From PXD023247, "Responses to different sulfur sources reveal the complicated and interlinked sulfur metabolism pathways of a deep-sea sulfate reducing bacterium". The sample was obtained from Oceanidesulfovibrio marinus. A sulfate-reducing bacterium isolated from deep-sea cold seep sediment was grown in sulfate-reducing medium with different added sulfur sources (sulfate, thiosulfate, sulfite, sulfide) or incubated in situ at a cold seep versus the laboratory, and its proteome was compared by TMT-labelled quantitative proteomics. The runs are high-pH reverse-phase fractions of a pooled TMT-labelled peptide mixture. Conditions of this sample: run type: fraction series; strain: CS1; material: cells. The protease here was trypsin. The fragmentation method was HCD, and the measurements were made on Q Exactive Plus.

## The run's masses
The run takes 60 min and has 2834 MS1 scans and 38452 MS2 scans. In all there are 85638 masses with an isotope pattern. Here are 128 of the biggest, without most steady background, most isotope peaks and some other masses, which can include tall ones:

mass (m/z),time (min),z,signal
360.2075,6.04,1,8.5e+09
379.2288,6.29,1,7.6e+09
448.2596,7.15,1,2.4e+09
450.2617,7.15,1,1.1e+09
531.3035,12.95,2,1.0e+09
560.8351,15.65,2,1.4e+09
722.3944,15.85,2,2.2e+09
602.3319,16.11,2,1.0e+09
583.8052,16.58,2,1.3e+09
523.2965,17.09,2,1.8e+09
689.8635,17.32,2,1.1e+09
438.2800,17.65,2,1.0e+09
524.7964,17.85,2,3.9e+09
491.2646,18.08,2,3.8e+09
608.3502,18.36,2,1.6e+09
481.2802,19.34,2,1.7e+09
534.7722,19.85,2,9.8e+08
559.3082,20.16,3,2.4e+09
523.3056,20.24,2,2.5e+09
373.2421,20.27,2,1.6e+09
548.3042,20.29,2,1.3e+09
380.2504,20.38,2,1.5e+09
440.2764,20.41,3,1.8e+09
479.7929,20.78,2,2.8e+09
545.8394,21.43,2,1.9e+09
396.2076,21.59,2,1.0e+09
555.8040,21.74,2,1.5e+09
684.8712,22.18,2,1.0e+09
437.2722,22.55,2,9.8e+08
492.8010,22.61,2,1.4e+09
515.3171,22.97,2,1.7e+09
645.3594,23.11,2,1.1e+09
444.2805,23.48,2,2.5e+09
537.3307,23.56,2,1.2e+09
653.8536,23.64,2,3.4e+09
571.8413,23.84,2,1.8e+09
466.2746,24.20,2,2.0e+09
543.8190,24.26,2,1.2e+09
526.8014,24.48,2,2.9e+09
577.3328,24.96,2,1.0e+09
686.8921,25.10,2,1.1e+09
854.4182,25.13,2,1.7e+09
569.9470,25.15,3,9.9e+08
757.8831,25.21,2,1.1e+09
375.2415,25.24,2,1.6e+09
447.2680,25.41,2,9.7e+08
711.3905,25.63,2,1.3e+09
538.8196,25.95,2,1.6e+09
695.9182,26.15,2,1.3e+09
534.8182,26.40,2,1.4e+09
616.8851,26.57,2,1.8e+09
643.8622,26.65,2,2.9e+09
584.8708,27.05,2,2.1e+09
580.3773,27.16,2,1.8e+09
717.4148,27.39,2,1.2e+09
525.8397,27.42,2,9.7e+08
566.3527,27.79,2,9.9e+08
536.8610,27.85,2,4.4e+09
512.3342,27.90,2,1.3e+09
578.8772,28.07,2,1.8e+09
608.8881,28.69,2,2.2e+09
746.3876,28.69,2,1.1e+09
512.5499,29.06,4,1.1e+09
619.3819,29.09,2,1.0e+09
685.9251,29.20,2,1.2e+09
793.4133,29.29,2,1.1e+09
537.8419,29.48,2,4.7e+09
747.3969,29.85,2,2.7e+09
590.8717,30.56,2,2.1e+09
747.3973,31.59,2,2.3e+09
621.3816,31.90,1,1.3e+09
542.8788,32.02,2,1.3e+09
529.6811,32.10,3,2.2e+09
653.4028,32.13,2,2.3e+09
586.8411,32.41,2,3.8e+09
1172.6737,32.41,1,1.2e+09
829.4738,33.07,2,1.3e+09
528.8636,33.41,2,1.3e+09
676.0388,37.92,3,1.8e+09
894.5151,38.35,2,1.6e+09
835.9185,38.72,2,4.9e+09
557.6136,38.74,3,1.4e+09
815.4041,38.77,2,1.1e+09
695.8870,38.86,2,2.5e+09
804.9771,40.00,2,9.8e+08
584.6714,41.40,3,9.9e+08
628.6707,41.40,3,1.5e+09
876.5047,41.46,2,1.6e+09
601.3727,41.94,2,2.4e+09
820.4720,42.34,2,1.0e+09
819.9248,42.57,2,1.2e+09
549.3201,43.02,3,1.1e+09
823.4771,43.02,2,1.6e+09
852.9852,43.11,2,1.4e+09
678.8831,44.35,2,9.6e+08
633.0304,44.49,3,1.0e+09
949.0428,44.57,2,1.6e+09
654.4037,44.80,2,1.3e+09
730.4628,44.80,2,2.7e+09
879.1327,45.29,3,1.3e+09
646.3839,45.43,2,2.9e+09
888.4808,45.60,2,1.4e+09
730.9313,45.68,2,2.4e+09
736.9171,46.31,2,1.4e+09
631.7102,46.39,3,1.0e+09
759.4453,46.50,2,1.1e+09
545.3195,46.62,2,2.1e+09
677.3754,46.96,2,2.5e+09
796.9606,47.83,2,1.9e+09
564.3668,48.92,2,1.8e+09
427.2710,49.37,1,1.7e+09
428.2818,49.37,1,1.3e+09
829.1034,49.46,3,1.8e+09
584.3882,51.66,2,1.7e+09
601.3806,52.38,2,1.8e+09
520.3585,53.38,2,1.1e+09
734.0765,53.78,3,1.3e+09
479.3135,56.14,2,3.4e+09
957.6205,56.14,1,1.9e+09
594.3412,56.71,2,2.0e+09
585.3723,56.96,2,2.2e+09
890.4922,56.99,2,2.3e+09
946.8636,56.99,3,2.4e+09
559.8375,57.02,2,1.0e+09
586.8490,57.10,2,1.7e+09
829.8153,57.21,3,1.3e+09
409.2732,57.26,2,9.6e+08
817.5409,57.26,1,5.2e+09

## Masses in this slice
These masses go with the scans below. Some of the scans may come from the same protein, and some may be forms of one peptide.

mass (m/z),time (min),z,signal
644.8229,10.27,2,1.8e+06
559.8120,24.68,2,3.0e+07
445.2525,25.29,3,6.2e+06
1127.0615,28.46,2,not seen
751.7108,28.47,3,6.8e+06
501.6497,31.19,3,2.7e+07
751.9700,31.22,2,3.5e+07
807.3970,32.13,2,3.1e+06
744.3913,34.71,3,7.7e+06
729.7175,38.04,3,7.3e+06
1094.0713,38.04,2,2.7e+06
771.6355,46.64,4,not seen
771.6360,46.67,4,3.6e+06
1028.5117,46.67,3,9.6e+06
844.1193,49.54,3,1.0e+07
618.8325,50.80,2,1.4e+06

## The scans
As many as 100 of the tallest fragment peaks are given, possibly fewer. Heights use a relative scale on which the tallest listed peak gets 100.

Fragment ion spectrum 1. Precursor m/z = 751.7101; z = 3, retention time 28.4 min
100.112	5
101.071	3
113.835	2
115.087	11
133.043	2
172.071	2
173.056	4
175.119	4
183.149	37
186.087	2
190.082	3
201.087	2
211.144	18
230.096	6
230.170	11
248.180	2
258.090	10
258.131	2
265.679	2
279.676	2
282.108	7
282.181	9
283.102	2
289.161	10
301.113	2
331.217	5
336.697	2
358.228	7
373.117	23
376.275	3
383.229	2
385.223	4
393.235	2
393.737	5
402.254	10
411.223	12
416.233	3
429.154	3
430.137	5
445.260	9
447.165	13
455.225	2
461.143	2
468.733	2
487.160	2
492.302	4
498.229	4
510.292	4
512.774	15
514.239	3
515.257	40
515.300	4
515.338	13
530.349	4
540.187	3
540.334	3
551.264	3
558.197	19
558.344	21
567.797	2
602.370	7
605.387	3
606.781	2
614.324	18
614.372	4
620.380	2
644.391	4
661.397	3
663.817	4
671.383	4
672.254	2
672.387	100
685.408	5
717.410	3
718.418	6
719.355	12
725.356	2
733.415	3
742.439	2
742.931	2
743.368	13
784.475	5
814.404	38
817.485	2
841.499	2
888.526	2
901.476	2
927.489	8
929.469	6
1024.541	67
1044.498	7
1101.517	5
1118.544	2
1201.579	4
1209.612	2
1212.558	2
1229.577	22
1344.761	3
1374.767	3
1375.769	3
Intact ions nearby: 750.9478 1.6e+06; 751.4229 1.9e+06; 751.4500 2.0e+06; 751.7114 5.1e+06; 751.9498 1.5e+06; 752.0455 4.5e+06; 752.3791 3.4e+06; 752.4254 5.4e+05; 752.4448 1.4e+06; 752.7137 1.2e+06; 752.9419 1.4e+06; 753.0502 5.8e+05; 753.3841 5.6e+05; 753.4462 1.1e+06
Leading candidate: [TMT6plex]-QSINPC[Carbamidomethyl]DGQPIAEVPEGGR
Reliability: confident
Peak assignments:
175.119: y(1) +R
289.161: y(3) +GG
515.257: y(5) +PE
258.131: y(5)²⁺
614.324: y(6) +V
743.368: y(7) +E
814.404: y(8) +A
927.489: y(9) +I
1024.541: y(10) +P
512.774: y(10)²⁺
1209.612: y(12) +GQ
358.228: b(1) +[TMT6plex]-Q
445.260: b(2) +S
558.344: b(3) +I
672.387: b(4) +N
929.469: b(6) +PC[Carbamidomethyl]
1044.498: b(7) +D
1101.517: b(8) +G
1229.577: b(9) +Q
498.229: y(5)-NH3
725.356: y(7)-H2O
567.797: y(11)-H2O²⁺
540.334: b(3)-H2O
1212.558: b(9)-NH3
530.349: a(3)
644.391: a(4)
901.476: a(6)
1201.579: a(9)
173.056: DG internal
183.149: PI-CO internal
186.087: GQ internal
201.087: AE internal
211.144: PI internal
230.096: PC[Carbamidomethyl]-CO internal
258.090: PC[Carbamidomethyl] internal
282.181: PIA internal
301.113: DGQ internal
373.117: PC[Carbamidomethyl]D internal
411.223: PIAE internal
430.137: PC[Carbamidomethyl]DG internal
461.143: C[Carbamidomethyl]DGQ internal
487.160: NPC[Carbamidomethyl]D internal
510.292: PIAEV internal
558.197: PC[Carbamidomethyl]DGQ internal
101.071: Imm-Q
133.043: Imm-C(cam)
230.170: whole tag

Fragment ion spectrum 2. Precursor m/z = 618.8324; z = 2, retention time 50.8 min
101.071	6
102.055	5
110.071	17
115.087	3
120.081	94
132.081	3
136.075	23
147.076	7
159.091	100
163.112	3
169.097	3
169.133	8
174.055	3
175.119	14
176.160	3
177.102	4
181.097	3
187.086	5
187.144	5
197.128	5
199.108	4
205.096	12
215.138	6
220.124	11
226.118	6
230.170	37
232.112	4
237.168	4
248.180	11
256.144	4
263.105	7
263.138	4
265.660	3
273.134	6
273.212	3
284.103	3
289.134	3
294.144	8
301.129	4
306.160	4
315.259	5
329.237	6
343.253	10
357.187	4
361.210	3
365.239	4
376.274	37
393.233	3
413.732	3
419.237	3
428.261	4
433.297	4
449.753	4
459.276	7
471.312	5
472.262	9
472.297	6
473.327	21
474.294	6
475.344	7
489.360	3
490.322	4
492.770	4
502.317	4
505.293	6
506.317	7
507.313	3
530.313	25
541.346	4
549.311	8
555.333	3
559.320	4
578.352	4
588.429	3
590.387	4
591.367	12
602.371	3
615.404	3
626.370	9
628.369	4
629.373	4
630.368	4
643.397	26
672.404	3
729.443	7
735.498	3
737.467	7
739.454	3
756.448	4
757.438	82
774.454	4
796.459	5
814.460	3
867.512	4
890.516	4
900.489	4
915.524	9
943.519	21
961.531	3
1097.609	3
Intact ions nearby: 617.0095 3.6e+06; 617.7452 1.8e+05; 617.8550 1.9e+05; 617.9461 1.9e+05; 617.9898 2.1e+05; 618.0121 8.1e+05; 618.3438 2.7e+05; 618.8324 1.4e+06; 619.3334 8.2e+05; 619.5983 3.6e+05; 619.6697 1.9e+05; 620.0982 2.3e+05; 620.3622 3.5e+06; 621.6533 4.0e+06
Leading candidate: [TMT6plex]-TQALNWFGA
Reliability: leaning
Peak assignments:
147.076: y(2) +GA
294.144: y(3) +F
459.276: b(2) +[TMT6plex]-TQ
530.313: b(3) +A
643.397: b(4) +L
757.438: b(5) +N
943.519: b(6) +W
626.370: b(4)-NH3
502.317: a(3)
615.404: a(4)
729.443: a(5)
915.524: a(6)
177.102: FG-CO internal
205.096: FG internal
273.134: NW-CO internal
301.129: NW internal
101.071: Imm-Q
120.081: Imm-F
159.091: Imm-W
230.170: whole tag

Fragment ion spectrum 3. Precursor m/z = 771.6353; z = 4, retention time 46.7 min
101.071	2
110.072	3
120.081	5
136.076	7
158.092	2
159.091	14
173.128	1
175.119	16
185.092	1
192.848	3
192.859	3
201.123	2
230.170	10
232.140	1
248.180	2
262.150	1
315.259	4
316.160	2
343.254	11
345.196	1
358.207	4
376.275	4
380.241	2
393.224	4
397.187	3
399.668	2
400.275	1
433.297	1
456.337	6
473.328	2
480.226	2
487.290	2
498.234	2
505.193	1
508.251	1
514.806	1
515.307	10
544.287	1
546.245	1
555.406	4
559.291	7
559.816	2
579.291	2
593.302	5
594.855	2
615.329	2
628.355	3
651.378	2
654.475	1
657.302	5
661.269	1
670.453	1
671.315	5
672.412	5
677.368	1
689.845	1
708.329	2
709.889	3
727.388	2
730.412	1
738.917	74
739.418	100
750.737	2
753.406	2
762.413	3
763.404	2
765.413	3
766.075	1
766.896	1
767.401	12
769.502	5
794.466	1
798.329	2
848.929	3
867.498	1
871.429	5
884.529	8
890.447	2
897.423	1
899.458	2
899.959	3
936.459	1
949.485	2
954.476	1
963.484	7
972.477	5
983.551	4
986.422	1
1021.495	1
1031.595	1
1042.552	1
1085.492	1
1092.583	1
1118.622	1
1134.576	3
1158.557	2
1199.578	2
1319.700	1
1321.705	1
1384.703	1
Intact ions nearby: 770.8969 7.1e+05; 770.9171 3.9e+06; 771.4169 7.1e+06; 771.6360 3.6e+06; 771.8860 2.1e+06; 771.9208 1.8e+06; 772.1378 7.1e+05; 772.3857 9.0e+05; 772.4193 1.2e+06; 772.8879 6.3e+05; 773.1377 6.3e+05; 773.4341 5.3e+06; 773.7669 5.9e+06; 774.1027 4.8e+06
Leading candidate: [TMT6plex]-GVGGDGK[TMT6plex]PEYDYTQWTTVYDFAR
Reliability: confident
Peak assignments:
175.119: y(1) +R
393.224: y(3) +FA
508.251: y(4) +D
671.315: y(5) +Y
871.429: y(7) +TV
972.477: y(8) +T
1158.557: y(9) +W
615.329: b(5)
515.307: b(7)²⁺ +GK[TMT6plex]
628.355: b(9)²⁺ +PE
709.889: b(10)²⁺ +Y
767.401: b(11)²⁺ +D
848.929: b(12)²⁺ +Y
899.458: b(13)²⁺ +T
963.484: b(14)²⁺ +Q
158.092: y(1)-NH3
954.476: y(8)-H2O
890.447: b(13)-H2O²⁺
505.193: PEYD internal
101.071: Imm-Q
120.081: Imm-F
136.076: Imm-Y
159.091: Imm-W
230.170: whole tag
899.959: b(13)²⁺ 13C
Another precursor seems to contribute: [TMT6plex]-ILVVDDFSTM[Oxidation]R/2 at m/z 770.92, with b(2) 456.337, b(3) 555.406, b(4) 654.475, y(5) 657.302, b(5) 769.502, b(6) 884.529, y(8) 986.422, b(7) 1031.595, y(9) 1085.492, b(8) 1118.622

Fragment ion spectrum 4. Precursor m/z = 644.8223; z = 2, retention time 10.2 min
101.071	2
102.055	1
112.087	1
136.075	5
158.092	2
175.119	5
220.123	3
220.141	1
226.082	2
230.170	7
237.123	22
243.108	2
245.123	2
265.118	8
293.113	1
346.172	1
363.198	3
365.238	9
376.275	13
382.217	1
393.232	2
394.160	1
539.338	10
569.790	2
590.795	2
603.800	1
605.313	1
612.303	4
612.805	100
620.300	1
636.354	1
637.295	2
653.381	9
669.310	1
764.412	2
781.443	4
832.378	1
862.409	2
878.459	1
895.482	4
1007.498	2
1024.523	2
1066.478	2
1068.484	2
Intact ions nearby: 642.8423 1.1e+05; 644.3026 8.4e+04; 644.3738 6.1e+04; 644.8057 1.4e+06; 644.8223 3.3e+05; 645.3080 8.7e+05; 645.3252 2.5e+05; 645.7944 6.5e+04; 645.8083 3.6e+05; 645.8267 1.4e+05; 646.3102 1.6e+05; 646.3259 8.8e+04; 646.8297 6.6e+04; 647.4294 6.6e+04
Leading candidate: TYENQNYK[TMT6plex]
Reliability: confident
Peak assignments:
376.275: y(1) +K[TMT6plex]
539.338: y(2) +Y
653.381: y(3) +N
781.443: y(4) +Q
895.482: y(5) +N
1024.523: y(6) +E
265.118: b(2) +TY
394.160: b(3) +E
636.354: y(3)-NH3
764.412: y(4)-NH3
878.459: y(5)-NH3
1007.498: y(6)-NH3
237.123: a(2)
101.071: Imm-Q
102.055: Imm-E
136.075: Imm-Y
230.170: whole tag

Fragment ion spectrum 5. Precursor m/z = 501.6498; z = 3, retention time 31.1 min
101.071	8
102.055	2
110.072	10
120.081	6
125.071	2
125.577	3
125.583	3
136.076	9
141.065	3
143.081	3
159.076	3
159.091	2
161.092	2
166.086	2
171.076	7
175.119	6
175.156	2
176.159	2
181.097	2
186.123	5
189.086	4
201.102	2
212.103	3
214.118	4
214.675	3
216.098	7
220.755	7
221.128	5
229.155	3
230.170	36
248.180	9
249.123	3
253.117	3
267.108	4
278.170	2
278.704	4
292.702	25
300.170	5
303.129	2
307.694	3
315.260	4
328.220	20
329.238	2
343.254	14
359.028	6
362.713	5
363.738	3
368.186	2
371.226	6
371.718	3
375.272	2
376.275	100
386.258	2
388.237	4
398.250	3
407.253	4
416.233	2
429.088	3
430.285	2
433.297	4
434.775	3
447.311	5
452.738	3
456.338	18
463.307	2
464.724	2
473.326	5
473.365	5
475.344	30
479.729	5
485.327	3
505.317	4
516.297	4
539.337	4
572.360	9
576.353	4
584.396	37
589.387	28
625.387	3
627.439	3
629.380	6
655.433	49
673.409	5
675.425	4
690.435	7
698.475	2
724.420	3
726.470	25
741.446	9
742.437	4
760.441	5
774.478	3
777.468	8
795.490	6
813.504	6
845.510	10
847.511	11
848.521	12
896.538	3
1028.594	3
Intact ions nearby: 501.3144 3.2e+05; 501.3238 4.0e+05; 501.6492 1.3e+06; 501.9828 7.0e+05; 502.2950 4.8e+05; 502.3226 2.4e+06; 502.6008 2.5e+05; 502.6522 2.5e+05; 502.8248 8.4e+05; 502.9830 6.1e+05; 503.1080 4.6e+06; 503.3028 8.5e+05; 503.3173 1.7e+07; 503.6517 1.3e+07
Leading candidate: [TMT6plex]-IIQAASTNVK[TMT6plex]
Reliability: confident
Peak assignments:
376.275: y(1) +K[TMT6plex]
475.344: y(2) +V
589.387: y(3) +N
690.435: y(4) +T
777.468: y(5) +S
343.254: b(1) +[TMT6plex]-I
456.338: b(2) +I
584.396: b(3) +Q
655.433: b(4) +A
726.470: b(5) +A
813.504: b(6) +S
1028.594: b(8) +TN
572.360: y(3)-NH3
673.409: y(4)-NH3
760.441: y(5)-NH3
795.490: b(6)-H2O
896.538: b(7)-H2O
315.260: a(1)
627.439: a(4)
698.475: a(5)
141.065: AS-H2O internal
143.081: AA internal
159.076: AS internal
161.092: ST-CO internal
171.076: ST-H2O internal
186.123: NV-CO internal
189.086: ST internal
214.118: NV internal
216.098: TN internal
303.129: STN internal
101.071: Imm-Q
230.170: whole tag
Another precursor seems to contribute: [TMT6plex]-ASAGLPTVAEK[TMT6plex]/3 at m/z 501.30, with b(2) 388.237, y(2) 505.317, b(4) 516.297, y(3) 576.353, b(5) 629.380, y(4) 675.425

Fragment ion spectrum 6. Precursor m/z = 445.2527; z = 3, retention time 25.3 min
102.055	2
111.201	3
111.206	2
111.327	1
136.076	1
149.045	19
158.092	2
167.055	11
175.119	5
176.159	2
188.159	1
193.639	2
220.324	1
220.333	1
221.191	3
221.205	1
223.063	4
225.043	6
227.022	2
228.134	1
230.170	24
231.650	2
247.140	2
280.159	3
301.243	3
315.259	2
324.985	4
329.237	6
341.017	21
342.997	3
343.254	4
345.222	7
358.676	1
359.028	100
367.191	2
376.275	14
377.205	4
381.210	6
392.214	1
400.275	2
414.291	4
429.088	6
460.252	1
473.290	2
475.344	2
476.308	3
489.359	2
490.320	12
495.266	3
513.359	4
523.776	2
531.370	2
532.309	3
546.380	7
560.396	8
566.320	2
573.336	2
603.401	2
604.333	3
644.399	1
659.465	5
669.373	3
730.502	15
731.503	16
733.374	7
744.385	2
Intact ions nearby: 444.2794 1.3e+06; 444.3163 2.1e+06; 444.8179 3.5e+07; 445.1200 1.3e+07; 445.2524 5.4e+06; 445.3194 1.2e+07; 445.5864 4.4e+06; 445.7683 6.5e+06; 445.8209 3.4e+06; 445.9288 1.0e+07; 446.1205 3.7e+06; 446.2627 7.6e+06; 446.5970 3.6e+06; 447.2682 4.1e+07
Leading candidate: [TMT6plex]-RYPDLDGLR
Reliability: fairly confident
Peak assignments:
175.119: y(1) +R
345.222: y(3) +GL
460.252: y(4) +D
573.336: y(5) +L
193.639: b(1)²⁺ +[TMT6plex]-R
381.210: b(4)²⁺ +YPD
495.266: b(6)²⁺ +LD
523.776: b(7)²⁺ +G
158.092: y(1)-NH3
532.309: b(2)-NH3
744.385: b(4)-NH3
136.076: Imm-Y
230.170: whole tag

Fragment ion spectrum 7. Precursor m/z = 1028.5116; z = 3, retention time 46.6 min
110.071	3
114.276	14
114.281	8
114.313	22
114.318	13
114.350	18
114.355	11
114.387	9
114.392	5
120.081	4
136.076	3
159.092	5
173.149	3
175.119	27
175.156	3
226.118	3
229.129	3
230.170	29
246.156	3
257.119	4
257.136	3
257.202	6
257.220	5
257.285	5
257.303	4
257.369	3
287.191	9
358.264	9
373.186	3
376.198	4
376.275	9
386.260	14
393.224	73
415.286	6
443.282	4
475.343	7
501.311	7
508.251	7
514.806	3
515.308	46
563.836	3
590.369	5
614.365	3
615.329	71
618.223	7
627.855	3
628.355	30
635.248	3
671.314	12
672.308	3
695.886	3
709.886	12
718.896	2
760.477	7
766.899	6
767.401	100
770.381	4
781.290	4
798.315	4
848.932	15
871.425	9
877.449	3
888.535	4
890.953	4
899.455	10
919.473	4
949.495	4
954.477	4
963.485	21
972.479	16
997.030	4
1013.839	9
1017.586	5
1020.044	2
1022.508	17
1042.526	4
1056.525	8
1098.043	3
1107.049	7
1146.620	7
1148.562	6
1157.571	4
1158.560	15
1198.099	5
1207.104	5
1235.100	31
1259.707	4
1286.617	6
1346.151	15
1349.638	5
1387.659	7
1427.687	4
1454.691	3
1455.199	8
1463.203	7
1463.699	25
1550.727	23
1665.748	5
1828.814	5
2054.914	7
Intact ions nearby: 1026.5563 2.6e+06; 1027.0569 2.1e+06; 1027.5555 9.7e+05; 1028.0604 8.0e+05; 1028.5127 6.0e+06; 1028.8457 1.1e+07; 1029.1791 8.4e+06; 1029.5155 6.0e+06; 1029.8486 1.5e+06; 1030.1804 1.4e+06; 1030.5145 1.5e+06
Same neutral mass as scan 3, in a different charge state and at about the same time. Shared peaks include scan 3's b(14)²⁺, y(1), y(3), y(4), y(5), y(7), y(8) and y(9).
Leading candidate: [TMT6plex]-GVGGDGK[TMT6plex]PEYDYTQWTTVYDFAR
Reliability: confident
Peak assignments:
175.119: y(1) +R
246.156: y(2) +A
393.224: y(3) +F
508.251: y(4) +D
671.314: y(5) +Y
770.381: y(6) +V
871.425: y(7) +T
972.479: y(8) +T
1158.560: y(9) +W
1286.617: y(10) +Q
1387.659: y(11) +T
1550.727: y(12) +Y
1665.748: y(13) +D
1828.814: y(14) +Y
2054.914: y(16) +PE
1235.100: y(18)²⁺ +GK[TMT6plex]
1349.638: y(21)²⁺ +GGD
287.191: b(1) +[TMT6plex]-G
386.260: b(2) +V
443.282: b(3) +G
615.329: b(5) +GD
515.308: b(7)²⁺ +GK[TMT6plex]
563.836: b(8)²⁺ +P
628.355: b(9)²⁺ +E
709.886: b(10)²⁺ +Y
767.401: b(11)²⁺ +D
848.932: b(12)²⁺ +Y
899.455: b(13)²⁺ +T
963.485: b(14)²⁺ +Q
1056.525: b(15)²⁺ +W
1107.049: b(16)²⁺ +T
1157.571: b(17)²⁺ +T
1207.104: b(18)²⁺ +V
1346.151: b(20)²⁺ +YD
1455.199: b(22)²⁺ +FA
229.129: y(2)-NH3
376.198: y(3)-NH3
1098.043: b(16)-H2O²⁺
1148.562: b(17)-H2O²⁺
1198.099: b(18)-H2O²⁺
358.264: a(2)
415.286: a(3)
1022.508: precursor-H2O³⁺
120.081: Imm-F
136.076: Imm-Y
159.092: Imm-W
230.170: whole tag

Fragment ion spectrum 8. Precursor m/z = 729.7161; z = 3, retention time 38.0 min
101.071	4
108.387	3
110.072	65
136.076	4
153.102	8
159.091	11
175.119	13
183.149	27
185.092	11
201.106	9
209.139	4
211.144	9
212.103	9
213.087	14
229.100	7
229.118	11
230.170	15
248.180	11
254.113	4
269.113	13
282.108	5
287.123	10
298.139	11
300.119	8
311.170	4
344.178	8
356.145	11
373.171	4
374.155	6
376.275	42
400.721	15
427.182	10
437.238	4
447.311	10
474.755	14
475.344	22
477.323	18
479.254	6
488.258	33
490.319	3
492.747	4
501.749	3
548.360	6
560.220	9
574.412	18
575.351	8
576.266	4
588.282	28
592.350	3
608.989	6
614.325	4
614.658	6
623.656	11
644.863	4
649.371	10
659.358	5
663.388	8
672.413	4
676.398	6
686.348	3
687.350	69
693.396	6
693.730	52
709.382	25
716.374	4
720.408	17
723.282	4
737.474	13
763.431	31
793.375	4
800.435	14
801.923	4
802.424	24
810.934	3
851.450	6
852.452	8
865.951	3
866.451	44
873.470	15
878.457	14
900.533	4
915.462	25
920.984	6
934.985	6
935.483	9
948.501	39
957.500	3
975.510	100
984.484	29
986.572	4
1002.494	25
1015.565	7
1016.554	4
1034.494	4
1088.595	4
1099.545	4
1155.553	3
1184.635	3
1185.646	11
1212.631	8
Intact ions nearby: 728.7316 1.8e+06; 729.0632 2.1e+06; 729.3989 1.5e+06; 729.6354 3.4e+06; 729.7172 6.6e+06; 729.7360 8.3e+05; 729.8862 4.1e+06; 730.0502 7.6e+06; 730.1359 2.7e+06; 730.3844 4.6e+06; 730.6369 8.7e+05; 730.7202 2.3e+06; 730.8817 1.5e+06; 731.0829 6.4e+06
Leading candidate: [TMT6plex]-DGGEVIDSPIPDSTSTVIR
Reliability: confident
Peak assignments:
175.119: y(1) +R
575.351: y(5)
676.398: y(6) +T
763.431: y(7) +S
878.457: y(8) +D
975.510: y(9) +P
488.258: y(9)²⁺
1088.595: y(10) +I
1185.646: y(11) +P
588.282: b(4)
687.350: b(5) +V
800.435: b(6) +I
915.462: b(7) +D
1002.494: b(8) +S
1099.545: b(9) +P
1212.631: b(10) +I
957.500: y(9)-H2O
479.254: y(9)-H2O²⁺
984.484: b(8)-H2O
659.358: a(5)
1184.635: a(10)
282.108: DSP-H2O internal
300.119: DSP internal
230.170: whole tag

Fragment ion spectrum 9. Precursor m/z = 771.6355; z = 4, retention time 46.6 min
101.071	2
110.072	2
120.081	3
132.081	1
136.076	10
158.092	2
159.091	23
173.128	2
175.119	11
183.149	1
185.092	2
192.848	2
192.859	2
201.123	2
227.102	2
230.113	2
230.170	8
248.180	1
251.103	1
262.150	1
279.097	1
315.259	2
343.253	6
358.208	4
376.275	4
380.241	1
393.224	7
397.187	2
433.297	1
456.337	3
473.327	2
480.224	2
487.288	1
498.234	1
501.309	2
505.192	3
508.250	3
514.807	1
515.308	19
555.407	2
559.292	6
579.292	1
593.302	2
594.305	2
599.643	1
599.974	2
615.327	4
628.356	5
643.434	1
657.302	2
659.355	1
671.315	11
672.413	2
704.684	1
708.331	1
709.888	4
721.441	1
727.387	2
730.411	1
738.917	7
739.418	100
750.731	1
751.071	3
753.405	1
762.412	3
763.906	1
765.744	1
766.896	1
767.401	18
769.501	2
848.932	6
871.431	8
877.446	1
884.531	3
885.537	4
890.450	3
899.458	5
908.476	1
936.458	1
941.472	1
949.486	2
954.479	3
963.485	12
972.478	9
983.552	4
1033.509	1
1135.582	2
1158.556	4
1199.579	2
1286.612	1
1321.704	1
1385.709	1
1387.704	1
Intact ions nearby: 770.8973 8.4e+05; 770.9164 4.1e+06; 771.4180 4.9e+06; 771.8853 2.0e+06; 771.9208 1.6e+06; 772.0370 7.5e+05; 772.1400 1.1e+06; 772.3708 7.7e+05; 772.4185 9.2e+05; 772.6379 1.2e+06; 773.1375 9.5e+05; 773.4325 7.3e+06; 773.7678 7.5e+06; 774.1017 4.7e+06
Same neutral mass as scan 7, at another charge and at about the same time. Recurring here: scan 7's y(1), y(3), y(4), y(5), y(7), y(8), y(9) and y(10).
Leading candidate: [TMT6plex]-GVGGDGK[TMT6plex]PEYDYTQWTTVYDFAR
Reliability: confident
Peak assignments:
175.119: y(1) +R
393.224: y(3) +FA
508.250: y(4) +D
671.315: y(5) +Y
871.431: y(7) +TV
972.478: y(8) +T
1158.556: y(9) +W
1286.612: y(10) +Q
615.327: b(5)
515.308: b(7)²⁺ +GK[TMT6plex]
628.356: b(9)²⁺ +PE
709.888: b(10)²⁺ +Y
767.401: b(11)²⁺ +D
848.932: b(12)²⁺ +Y
899.458: b(13)²⁺ +T
963.485: b(14)²⁺ +Q
158.092: y(1)-NH3
890.450: b(13)-H2O²⁺
173.128: TV-CO internal
201.123: TV internal
227.102: PE internal
230.113: TQ internal
251.103: YD-CO internal
279.097: YD internal
505.192: PEYD internal
101.071: Imm-Q
120.081: Imm-F
136.076: Imm-Y
159.091: Imm-W
230.170: whole tag
Another precursor seems to contribute: [TMT6plex]-ILVVDDFSTM[Oxidation]R/2 at m/z 770.92, with b(2) 456.337, b(3) 555.407, y(5) 657.302, b(5) 769.501, b(6) 884.531

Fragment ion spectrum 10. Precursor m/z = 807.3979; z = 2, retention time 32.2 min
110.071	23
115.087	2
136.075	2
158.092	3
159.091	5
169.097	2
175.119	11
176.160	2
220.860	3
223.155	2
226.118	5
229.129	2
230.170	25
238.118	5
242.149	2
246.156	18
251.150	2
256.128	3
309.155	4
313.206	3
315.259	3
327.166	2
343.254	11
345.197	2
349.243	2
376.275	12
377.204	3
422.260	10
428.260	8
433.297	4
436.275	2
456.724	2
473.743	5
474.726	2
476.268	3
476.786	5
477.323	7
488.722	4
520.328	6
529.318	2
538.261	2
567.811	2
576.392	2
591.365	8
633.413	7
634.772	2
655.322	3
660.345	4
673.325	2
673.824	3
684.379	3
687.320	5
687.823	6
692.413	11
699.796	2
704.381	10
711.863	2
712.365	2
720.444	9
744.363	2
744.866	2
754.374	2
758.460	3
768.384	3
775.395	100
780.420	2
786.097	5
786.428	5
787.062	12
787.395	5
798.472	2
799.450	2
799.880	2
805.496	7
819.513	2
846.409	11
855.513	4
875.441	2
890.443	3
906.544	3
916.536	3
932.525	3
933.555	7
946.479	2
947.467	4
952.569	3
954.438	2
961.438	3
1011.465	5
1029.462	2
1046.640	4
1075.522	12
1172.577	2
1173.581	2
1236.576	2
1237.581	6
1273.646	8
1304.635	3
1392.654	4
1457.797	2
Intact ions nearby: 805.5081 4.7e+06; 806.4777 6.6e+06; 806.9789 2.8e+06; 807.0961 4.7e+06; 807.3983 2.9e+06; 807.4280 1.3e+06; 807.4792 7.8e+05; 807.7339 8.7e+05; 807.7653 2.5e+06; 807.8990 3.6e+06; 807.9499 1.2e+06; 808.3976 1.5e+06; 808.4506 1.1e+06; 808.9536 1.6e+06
Leading candidate: [TMT6plex]-M[Oxidation]YIDGEWVEAR
Reliability: fairly confident
Peak assignments:
175.119: y(1) +R
246.156: y(2) +A
660.345: y(5) +WVE
846.409: y(7) +GE
961.438: y(8) +D
1237.581: y(10) +YI
377.204: b(1) +[TMT6plex]-M[Oxidation]
768.384: b(4) +YID
954.438: b(6) +GE
158.092: y(1)-NH3
229.129: y(2)-NH3
476.268: b(2)-CH4SO
704.381: b(4)-CH4SO
890.443: b(6)-CH4SO
1304.635: b(9)-CH4SO
775.395: precursor-CH4SO²⁺
136.075: Imm-Y
159.091: Imm-W
230.170: whole tag
Another precursor seems to contribute: [TMT6plex]-FAM[Oxidation]ASEEPQHIQLTASGK[TMT6plex]/3 at m/z 807.10, with y(1) 376.275, y(2) 433.297, y(3) 520.328, y(4) 591.365, y(5) 692.413, y(6) 805.496, y(7) 933.555, b(7) 1011.465, y(8) 1046.640, b(9) 1236.576

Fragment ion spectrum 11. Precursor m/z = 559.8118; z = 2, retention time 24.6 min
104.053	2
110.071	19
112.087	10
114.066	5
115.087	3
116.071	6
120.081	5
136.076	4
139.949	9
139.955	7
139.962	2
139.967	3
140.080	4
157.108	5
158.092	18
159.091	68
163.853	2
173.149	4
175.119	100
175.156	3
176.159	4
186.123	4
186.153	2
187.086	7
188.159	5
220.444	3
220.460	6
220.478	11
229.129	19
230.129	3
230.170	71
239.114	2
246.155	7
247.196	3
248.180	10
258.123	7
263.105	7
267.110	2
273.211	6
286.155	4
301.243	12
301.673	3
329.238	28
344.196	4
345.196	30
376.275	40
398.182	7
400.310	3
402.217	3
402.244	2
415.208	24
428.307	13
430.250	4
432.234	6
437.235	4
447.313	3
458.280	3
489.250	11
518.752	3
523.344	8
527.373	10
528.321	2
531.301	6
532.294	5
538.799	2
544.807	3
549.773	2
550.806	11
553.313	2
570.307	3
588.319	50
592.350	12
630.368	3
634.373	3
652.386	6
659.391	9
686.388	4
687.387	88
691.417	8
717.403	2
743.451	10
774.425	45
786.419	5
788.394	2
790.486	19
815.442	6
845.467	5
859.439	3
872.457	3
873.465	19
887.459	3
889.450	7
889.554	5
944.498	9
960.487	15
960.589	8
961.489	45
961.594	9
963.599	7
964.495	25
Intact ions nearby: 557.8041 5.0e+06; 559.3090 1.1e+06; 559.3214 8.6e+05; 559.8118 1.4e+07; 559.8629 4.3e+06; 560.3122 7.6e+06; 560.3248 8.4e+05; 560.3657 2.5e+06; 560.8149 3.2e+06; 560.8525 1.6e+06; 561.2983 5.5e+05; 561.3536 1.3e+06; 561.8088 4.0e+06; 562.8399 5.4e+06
Leading candidate: [TMT6plex]-DGSVVWAR
Reliability: confident
Peak assignments:
175.119: y(1) +R
246.155: y(2) +A
432.234: y(3) +W
531.301: y(4) +V
630.368: y(5) +V
717.403: y(6) +S
774.425: y(7) +G
345.196: b(1) +[TMT6plex]-D
402.217: b(2) +G
489.250: b(3) +S
588.319: b(4) +V
687.387: b(5) +V
873.465: b(6) +W
944.498: b(7) +A
157.108: y(1)-H2O
158.092: y(1)-NH3
229.129: y(2)-NH3
415.208: y(3)-NH3
570.307: b(4)-H2O
659.391: a(5)
845.467: a(6)
550.806: precursor-H2O²⁺
230.129: WA-CO internal
258.123: WA internal
286.155: VW internal
112.087: Imm-R-NH3
159.091: Imm-W
230.170: whole tag

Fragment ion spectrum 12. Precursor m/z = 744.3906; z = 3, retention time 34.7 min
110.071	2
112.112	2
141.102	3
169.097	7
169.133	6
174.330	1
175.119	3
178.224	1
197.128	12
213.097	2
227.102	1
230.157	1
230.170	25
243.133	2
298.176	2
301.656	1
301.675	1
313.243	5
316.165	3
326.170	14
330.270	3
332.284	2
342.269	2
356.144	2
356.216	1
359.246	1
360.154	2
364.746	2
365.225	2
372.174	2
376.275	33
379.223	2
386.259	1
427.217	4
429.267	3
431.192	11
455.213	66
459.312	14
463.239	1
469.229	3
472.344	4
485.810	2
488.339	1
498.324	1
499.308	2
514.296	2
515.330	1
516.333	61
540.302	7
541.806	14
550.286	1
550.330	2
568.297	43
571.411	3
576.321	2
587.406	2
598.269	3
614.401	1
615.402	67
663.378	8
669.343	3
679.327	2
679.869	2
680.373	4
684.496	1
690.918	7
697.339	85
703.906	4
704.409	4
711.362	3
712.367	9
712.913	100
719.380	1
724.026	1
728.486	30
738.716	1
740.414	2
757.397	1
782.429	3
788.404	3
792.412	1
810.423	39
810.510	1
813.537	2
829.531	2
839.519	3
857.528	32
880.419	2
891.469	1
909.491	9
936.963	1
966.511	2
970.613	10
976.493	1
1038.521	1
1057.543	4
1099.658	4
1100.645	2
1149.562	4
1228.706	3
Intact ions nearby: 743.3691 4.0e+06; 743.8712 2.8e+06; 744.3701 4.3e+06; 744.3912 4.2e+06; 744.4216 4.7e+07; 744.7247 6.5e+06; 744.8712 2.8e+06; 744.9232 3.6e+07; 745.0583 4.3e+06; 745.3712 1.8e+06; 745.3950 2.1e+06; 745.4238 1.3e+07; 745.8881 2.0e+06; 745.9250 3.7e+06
Leading candidate: [TMT6plex]-ELREPIDAETESC[Carbamidomethyl]LLAR
Reliability: fairly confident
Peak assignments:
175.119: y(1) +R
719.380: y(6)
1149.562: y(10)
379.223: b(4)²⁺
541.806: b(7)²⁺ +PID
880.419: b(13)²⁺
936.963: b(14)²⁺ +L
740.414: b(4)-NH3
738.716: precursor-NH3³⁺
230.170: whole tag

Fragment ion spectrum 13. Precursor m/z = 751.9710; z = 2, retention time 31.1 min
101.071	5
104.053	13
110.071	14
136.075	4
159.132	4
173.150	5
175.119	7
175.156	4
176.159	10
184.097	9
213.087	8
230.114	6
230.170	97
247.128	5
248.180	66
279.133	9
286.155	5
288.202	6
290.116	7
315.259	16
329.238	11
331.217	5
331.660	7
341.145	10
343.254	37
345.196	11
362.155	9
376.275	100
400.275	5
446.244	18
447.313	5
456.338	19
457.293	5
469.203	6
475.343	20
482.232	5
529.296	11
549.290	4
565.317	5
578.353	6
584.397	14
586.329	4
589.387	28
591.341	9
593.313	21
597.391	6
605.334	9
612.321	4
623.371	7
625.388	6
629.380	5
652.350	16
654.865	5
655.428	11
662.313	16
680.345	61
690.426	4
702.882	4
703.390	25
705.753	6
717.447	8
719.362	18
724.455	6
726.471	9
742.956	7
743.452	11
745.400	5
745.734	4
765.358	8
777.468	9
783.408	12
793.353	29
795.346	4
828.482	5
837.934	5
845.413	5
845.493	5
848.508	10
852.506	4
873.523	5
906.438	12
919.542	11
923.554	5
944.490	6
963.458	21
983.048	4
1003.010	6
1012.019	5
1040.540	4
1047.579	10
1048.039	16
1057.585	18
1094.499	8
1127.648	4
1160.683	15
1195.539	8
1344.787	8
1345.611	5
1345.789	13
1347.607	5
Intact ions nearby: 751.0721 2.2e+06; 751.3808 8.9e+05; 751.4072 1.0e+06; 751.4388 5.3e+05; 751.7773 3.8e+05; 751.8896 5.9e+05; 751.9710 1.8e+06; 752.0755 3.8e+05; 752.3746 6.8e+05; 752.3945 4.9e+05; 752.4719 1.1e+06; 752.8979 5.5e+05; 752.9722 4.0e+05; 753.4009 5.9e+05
The same neutral mass as scan 5, in a different charge state and at about the same time. The peaks in common include that scan's b(2), b(3), b(4), b(5), y(1), y(2), y(3) and y(5).
Leading candidate: [TMT6plex]-IIQAASTNVK[TMT6plex]
Reliability: confident
Peak assignments:
376.275: y(1) +K[TMT6plex]
475.343: y(2) +V
589.387: y(3) +N
777.468: y(5) +ST
848.508: y(6) +A
919.542: y(7) +A
1160.683: y(9) +IQ
343.254: b(1) +[TMT6plex]-I
456.338: b(2) +I
584.397: b(3) +Q
655.428: b(4) +A
726.471: b(5) +A
315.259: a(1)
742.956: precursor-H2O²⁺
743.452: precursor-NH3²⁺
230.114: AAS internal
101.071: Imm-Q
230.170: whole tag

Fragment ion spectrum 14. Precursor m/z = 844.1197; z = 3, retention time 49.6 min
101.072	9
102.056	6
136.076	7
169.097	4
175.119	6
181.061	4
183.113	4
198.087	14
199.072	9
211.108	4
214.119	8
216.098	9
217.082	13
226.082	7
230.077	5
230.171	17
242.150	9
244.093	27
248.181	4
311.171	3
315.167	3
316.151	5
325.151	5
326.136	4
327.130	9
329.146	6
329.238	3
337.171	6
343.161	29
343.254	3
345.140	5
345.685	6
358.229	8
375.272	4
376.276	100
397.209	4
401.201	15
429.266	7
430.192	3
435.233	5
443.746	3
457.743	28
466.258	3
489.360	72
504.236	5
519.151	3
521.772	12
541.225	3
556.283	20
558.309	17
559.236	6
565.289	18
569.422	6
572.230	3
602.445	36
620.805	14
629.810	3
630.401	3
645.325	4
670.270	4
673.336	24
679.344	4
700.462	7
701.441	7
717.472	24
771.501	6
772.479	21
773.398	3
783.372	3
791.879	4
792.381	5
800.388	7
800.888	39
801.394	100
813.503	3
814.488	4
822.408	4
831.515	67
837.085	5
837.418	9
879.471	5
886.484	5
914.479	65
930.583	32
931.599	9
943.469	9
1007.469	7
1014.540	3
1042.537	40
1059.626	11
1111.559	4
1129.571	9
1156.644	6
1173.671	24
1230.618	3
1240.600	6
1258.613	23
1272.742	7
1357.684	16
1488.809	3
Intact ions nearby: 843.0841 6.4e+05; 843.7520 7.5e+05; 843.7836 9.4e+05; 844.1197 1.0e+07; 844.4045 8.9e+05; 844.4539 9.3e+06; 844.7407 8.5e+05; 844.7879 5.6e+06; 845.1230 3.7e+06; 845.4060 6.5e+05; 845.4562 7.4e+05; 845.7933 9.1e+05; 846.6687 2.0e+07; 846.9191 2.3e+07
Leading candidate: [TMT6plex]-QAEDQIQSEVNEVNDLLK[TMT6plex]
Reliability: confident
Peak assignments:
376.276: y(1) +K[TMT6plex]
489.360: y(2) +L
602.445: y(3) +L
717.472: y(4) +D
831.515: y(5) +N
930.583: y(6) +V
1059.626: y(7) +E
1173.671: y(8) +N
1272.742: y(9) +V
1488.809: y(11) +SE
358.229: b(1) +[TMT6plex]-Q
429.266: b(2) +A
558.309: b(3) +E
673.336: b(4) +D
801.394: b(5) +Q
914.479: b(6) +I
1042.537: b(7) +Q
1129.571: b(8) +S
1258.613: b(9) +E
1357.684: b(10) +V
813.503: y(5)-H2O
814.488: y(5)-NH3
1156.644: y(8)-NH3
1111.559: b(8)-H2O
1240.600: b(9)-H2O
773.398: a(5)
886.484: a(6)
1014.540: a(7)
1230.618: a(9)
198.087: QS-H2O internal
199.072: SE-H2O internal
214.119: VN internal
216.098: QS internal
217.082: SE internal
230.077: ND internal
242.150: QI internal
244.093: DQ internal
316.151: SEV internal
325.151: EVN-H2O internal
327.130: QSE-H2O internal
329.146: VND internal
343.161: EVN internal
345.140: QSE internal
430.192: SEVN internal
101.072: Imm-Q
102.056: Imm-E
230.171: whole tag

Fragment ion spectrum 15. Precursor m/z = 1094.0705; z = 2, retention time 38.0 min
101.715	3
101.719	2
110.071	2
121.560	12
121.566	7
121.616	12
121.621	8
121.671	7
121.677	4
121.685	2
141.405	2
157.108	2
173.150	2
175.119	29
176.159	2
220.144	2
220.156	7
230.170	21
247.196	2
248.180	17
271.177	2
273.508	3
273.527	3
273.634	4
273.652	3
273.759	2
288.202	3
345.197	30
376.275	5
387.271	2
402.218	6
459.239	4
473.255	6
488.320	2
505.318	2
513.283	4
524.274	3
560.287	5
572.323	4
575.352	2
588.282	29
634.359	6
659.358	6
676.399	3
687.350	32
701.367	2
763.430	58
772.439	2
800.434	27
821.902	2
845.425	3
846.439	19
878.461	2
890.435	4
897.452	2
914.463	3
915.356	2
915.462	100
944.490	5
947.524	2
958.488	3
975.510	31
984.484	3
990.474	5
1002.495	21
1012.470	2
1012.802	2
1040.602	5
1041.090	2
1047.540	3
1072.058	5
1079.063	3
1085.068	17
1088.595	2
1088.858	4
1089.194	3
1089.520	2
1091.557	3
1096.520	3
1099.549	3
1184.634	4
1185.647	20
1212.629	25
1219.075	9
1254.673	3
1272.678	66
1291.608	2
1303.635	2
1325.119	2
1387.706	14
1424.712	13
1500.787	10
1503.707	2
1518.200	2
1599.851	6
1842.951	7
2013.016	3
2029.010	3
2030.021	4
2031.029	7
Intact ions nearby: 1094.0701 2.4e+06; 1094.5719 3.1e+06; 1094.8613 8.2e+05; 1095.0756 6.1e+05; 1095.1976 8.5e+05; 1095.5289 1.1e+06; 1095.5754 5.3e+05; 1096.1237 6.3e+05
The same neutral mass as scan 8, in a different charge state and at about the same time. Shared peaks include scan 8's y(1), y(5), y(6), y(7), y(8), y(9), y(10) and y(11).
Leading candidate: [TMT6plex]-DGGEVIDSPIPDSTSTVIR
Reliability: confident
Peak assignments:
175.119: y(1) +R
288.202: y(2) +I
387.271: y(3) +V
488.320: y(4) +T
575.352: y(5) +S
676.399: y(6) +T
763.430: y(7) +S
878.461: y(8) +D
975.510: y(9) +P
1088.595: y(10) +I
1185.647: y(11) +P
1272.678: y(12) +S
1387.706: y(13) +D
1500.787: y(14) +I
1599.851: y(15) +V
1842.951: y(18) +GGE
345.197: b(1) +[TMT6plex]-D
402.218: b(2) +G
459.239: b(3) +G
588.282: b(4) +E
687.350: b(5) +V
800.434: b(6) +I
915.462: b(7) +D
1002.495: b(8) +S
1099.549: b(9) +P
1212.629: b(10) +I
1424.712: b(12) +PD
2013.016: b(18)
157.108: y(1)-H2O
271.177: y(2)-NH3
958.488: y(9)-NH3
1254.673: y(12)-H2O
897.452: b(7)-H2O
984.484: b(8)-H2O
560.287: a(4)
659.358: a(5)
772.439: a(6)
1184.634: a(10)
1085.068: precursor-H2O²⁺
230.170: whole tag

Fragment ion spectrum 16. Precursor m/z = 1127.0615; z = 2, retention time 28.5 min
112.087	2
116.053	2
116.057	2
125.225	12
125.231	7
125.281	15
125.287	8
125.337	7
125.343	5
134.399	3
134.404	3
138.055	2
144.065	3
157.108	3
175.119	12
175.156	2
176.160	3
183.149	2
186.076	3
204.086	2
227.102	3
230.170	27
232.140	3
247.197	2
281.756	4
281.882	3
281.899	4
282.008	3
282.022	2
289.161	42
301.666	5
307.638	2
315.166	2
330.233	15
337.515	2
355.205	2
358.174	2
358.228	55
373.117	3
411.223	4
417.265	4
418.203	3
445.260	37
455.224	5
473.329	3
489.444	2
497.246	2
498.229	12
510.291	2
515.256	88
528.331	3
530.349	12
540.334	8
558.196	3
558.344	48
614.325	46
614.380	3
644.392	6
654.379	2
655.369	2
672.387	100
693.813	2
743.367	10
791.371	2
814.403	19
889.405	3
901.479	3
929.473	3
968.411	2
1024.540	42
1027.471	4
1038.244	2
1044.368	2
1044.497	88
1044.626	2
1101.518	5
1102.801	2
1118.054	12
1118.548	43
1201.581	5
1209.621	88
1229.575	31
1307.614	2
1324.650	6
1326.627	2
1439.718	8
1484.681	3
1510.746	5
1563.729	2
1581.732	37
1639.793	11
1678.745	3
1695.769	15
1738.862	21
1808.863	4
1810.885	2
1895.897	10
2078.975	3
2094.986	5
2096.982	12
Same neutral mass as scan 1, in a different charge state and at about the same time. Recurring here: that scan's y(1), y(3), y(5), y(6), y(7), y(8), y(10) and y(12).
Leading candidate: [TMT6plex]-QSINPC[Carbamidomethyl]DGQPIAEVPEGGR
Reliability: confident
Peak assignments:
175.119: y(1) +R
232.140: y(2) +G
289.161: y(3) +G
418.203: y(4) +E
515.256: y(5) +P
614.325: y(6) +V
743.367: y(7) +E
814.403: y(8) +A
1024.540: y(10) +PI
1209.621: y(12) +GQ
1324.650: y(13) +D
1484.681: y(14) +C[Carbamidomethyl]
1581.732: y(15) +P
791.371: y(15)²⁺
1695.769: y(16) +N
1808.863: y(17) +I
1895.897: y(18) +S
358.228: b(1) +[TMT6plex]-Q
445.260: b(2) +S
558.344: b(3) +I
672.387: b(4) +N
929.473: b(6) +PC[Carbamidomethyl]
1044.497: b(7) +D
1101.518: b(8) +G
1229.575: b(9) +Q
1326.627: b(10) +P
1439.718: b(11) +I
1510.746: b(12) +A
1639.793: b(13) +E
1738.862: b(14) +V
157.108: y(1)-H2O
497.246: y(5)-H2O
498.229: y(5)-NH3
1307.614: y(13)-NH3
1563.729: y(15)-H2O
1678.745: y(16)-NH3
540.334: b(3)-H2O
654.379: b(4)-H2O
1027.471: b(7)-NH3
330.233: a(1)
417.265: a(2)
530.349: a(3)
644.392: a(4)
901.479: a(6)
1201.581: a(9)
1118.054: precursor-H2O²⁺
1118.548: precursor-NH3²⁺
227.102: PE internal
315.166: SIN internal
373.117: PC[Carbamidomethyl]D internal
411.223: PIAE internal
510.291: PIAEV internal
558.196: PC[Carbamidomethyl]DGQ internal
112.087: Imm-R-NH3
230.170: whole tag

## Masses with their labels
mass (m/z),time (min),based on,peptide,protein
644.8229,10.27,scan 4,TYENQNYK[TMT6plex],Linear amide C-N hydrolase (A0ABX6NGQ9)
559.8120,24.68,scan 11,[TMT6plex]-DGSVVWAR,Linear amide C-N hydrolase (A0ABX6NGQ9)
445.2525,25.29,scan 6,[TMT6plex]-RYPDLDGLR,5'-deoxynucleotidase (A0A6P1ZFV6)
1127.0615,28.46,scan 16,[TMT6plex]-QSINPC[Carbamidomethyl]DGQPIAEVPEGGR,betB
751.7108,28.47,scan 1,[TMT6plex]-QSINPC[Carbamidomethyl]DGQPIAEVPEGGR,betB
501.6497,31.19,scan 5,[TMT6plex]-IIQAASTNVK[TMT6plex],betB
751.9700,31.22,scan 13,[TMT6plex]-IIQAASTNVK[TMT6plex],betB
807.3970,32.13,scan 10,[TMT6plex]-M[Oxidation]YIDGEWVEAR,betB
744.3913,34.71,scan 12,[TMT6plex]-ELREPIDAETESC[Carbamidomethyl]LLAR,5'-deoxynucleotidase (A0A6P1ZFV6)
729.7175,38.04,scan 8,[TMT6plex]-DGGEVIDSPIPDSTSTVIR,betB
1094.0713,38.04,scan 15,[TMT6plex]-DGGEVIDSPIPDSTSTVIR,betB
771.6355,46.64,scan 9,[TMT6plex]-GVGGDGK[TMT6plex]PEYDYTQWTTVYDFAR,Linear amide C-N hydrolase (A0ABX6NGQ9)
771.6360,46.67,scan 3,[TMT6plex]-GVGGDGK[TMT6plex]PEYDYTQWTTVYDFAR,Linear amide C-N hydrolase (A0ABX6NGQ9)
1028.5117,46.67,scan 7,[TMT6plex]-GVGGDGK[TMT6plex]PEYDYTQWTTVYDFAR,Linear amide C-N hydrolase (A0ABX6NGQ9)
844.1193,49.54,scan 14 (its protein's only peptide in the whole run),[TMT6plex]-QAEDQIQSEVNEVNDLLK[TMT6plex],flgK (rests on one peptide)
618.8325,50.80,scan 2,[TMT6plex]-TQALNWFGA (uncertain),"betB, if the peptide is right"

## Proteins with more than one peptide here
- Scans 1, 5, 8, 10, 13, 15 and 16: 4 peptides of Betaine-aldehyde dehydrogenase (betB, A0ABX6NKS1). These scans cover residues 6-16, 22-40, 121-139 and 236-245 of its 491 residues. Scan 2 may belong here too.
- Scans 3, 4, 7, 9 and 11: 3 peptides of Linear amide C-N hydrolase (E8L03_12800, A0ABX6NGQ9). These scans cover residues 48-55, 309-331 and 338-345 of its 379 residues.
- Scans 6 and 12: 2 peptides of 5'-deoxynucleotidase (DQK91_10725, A0A6P1ZFV6). These scans cover residues 55-63 and 174-190 of its 195 residues.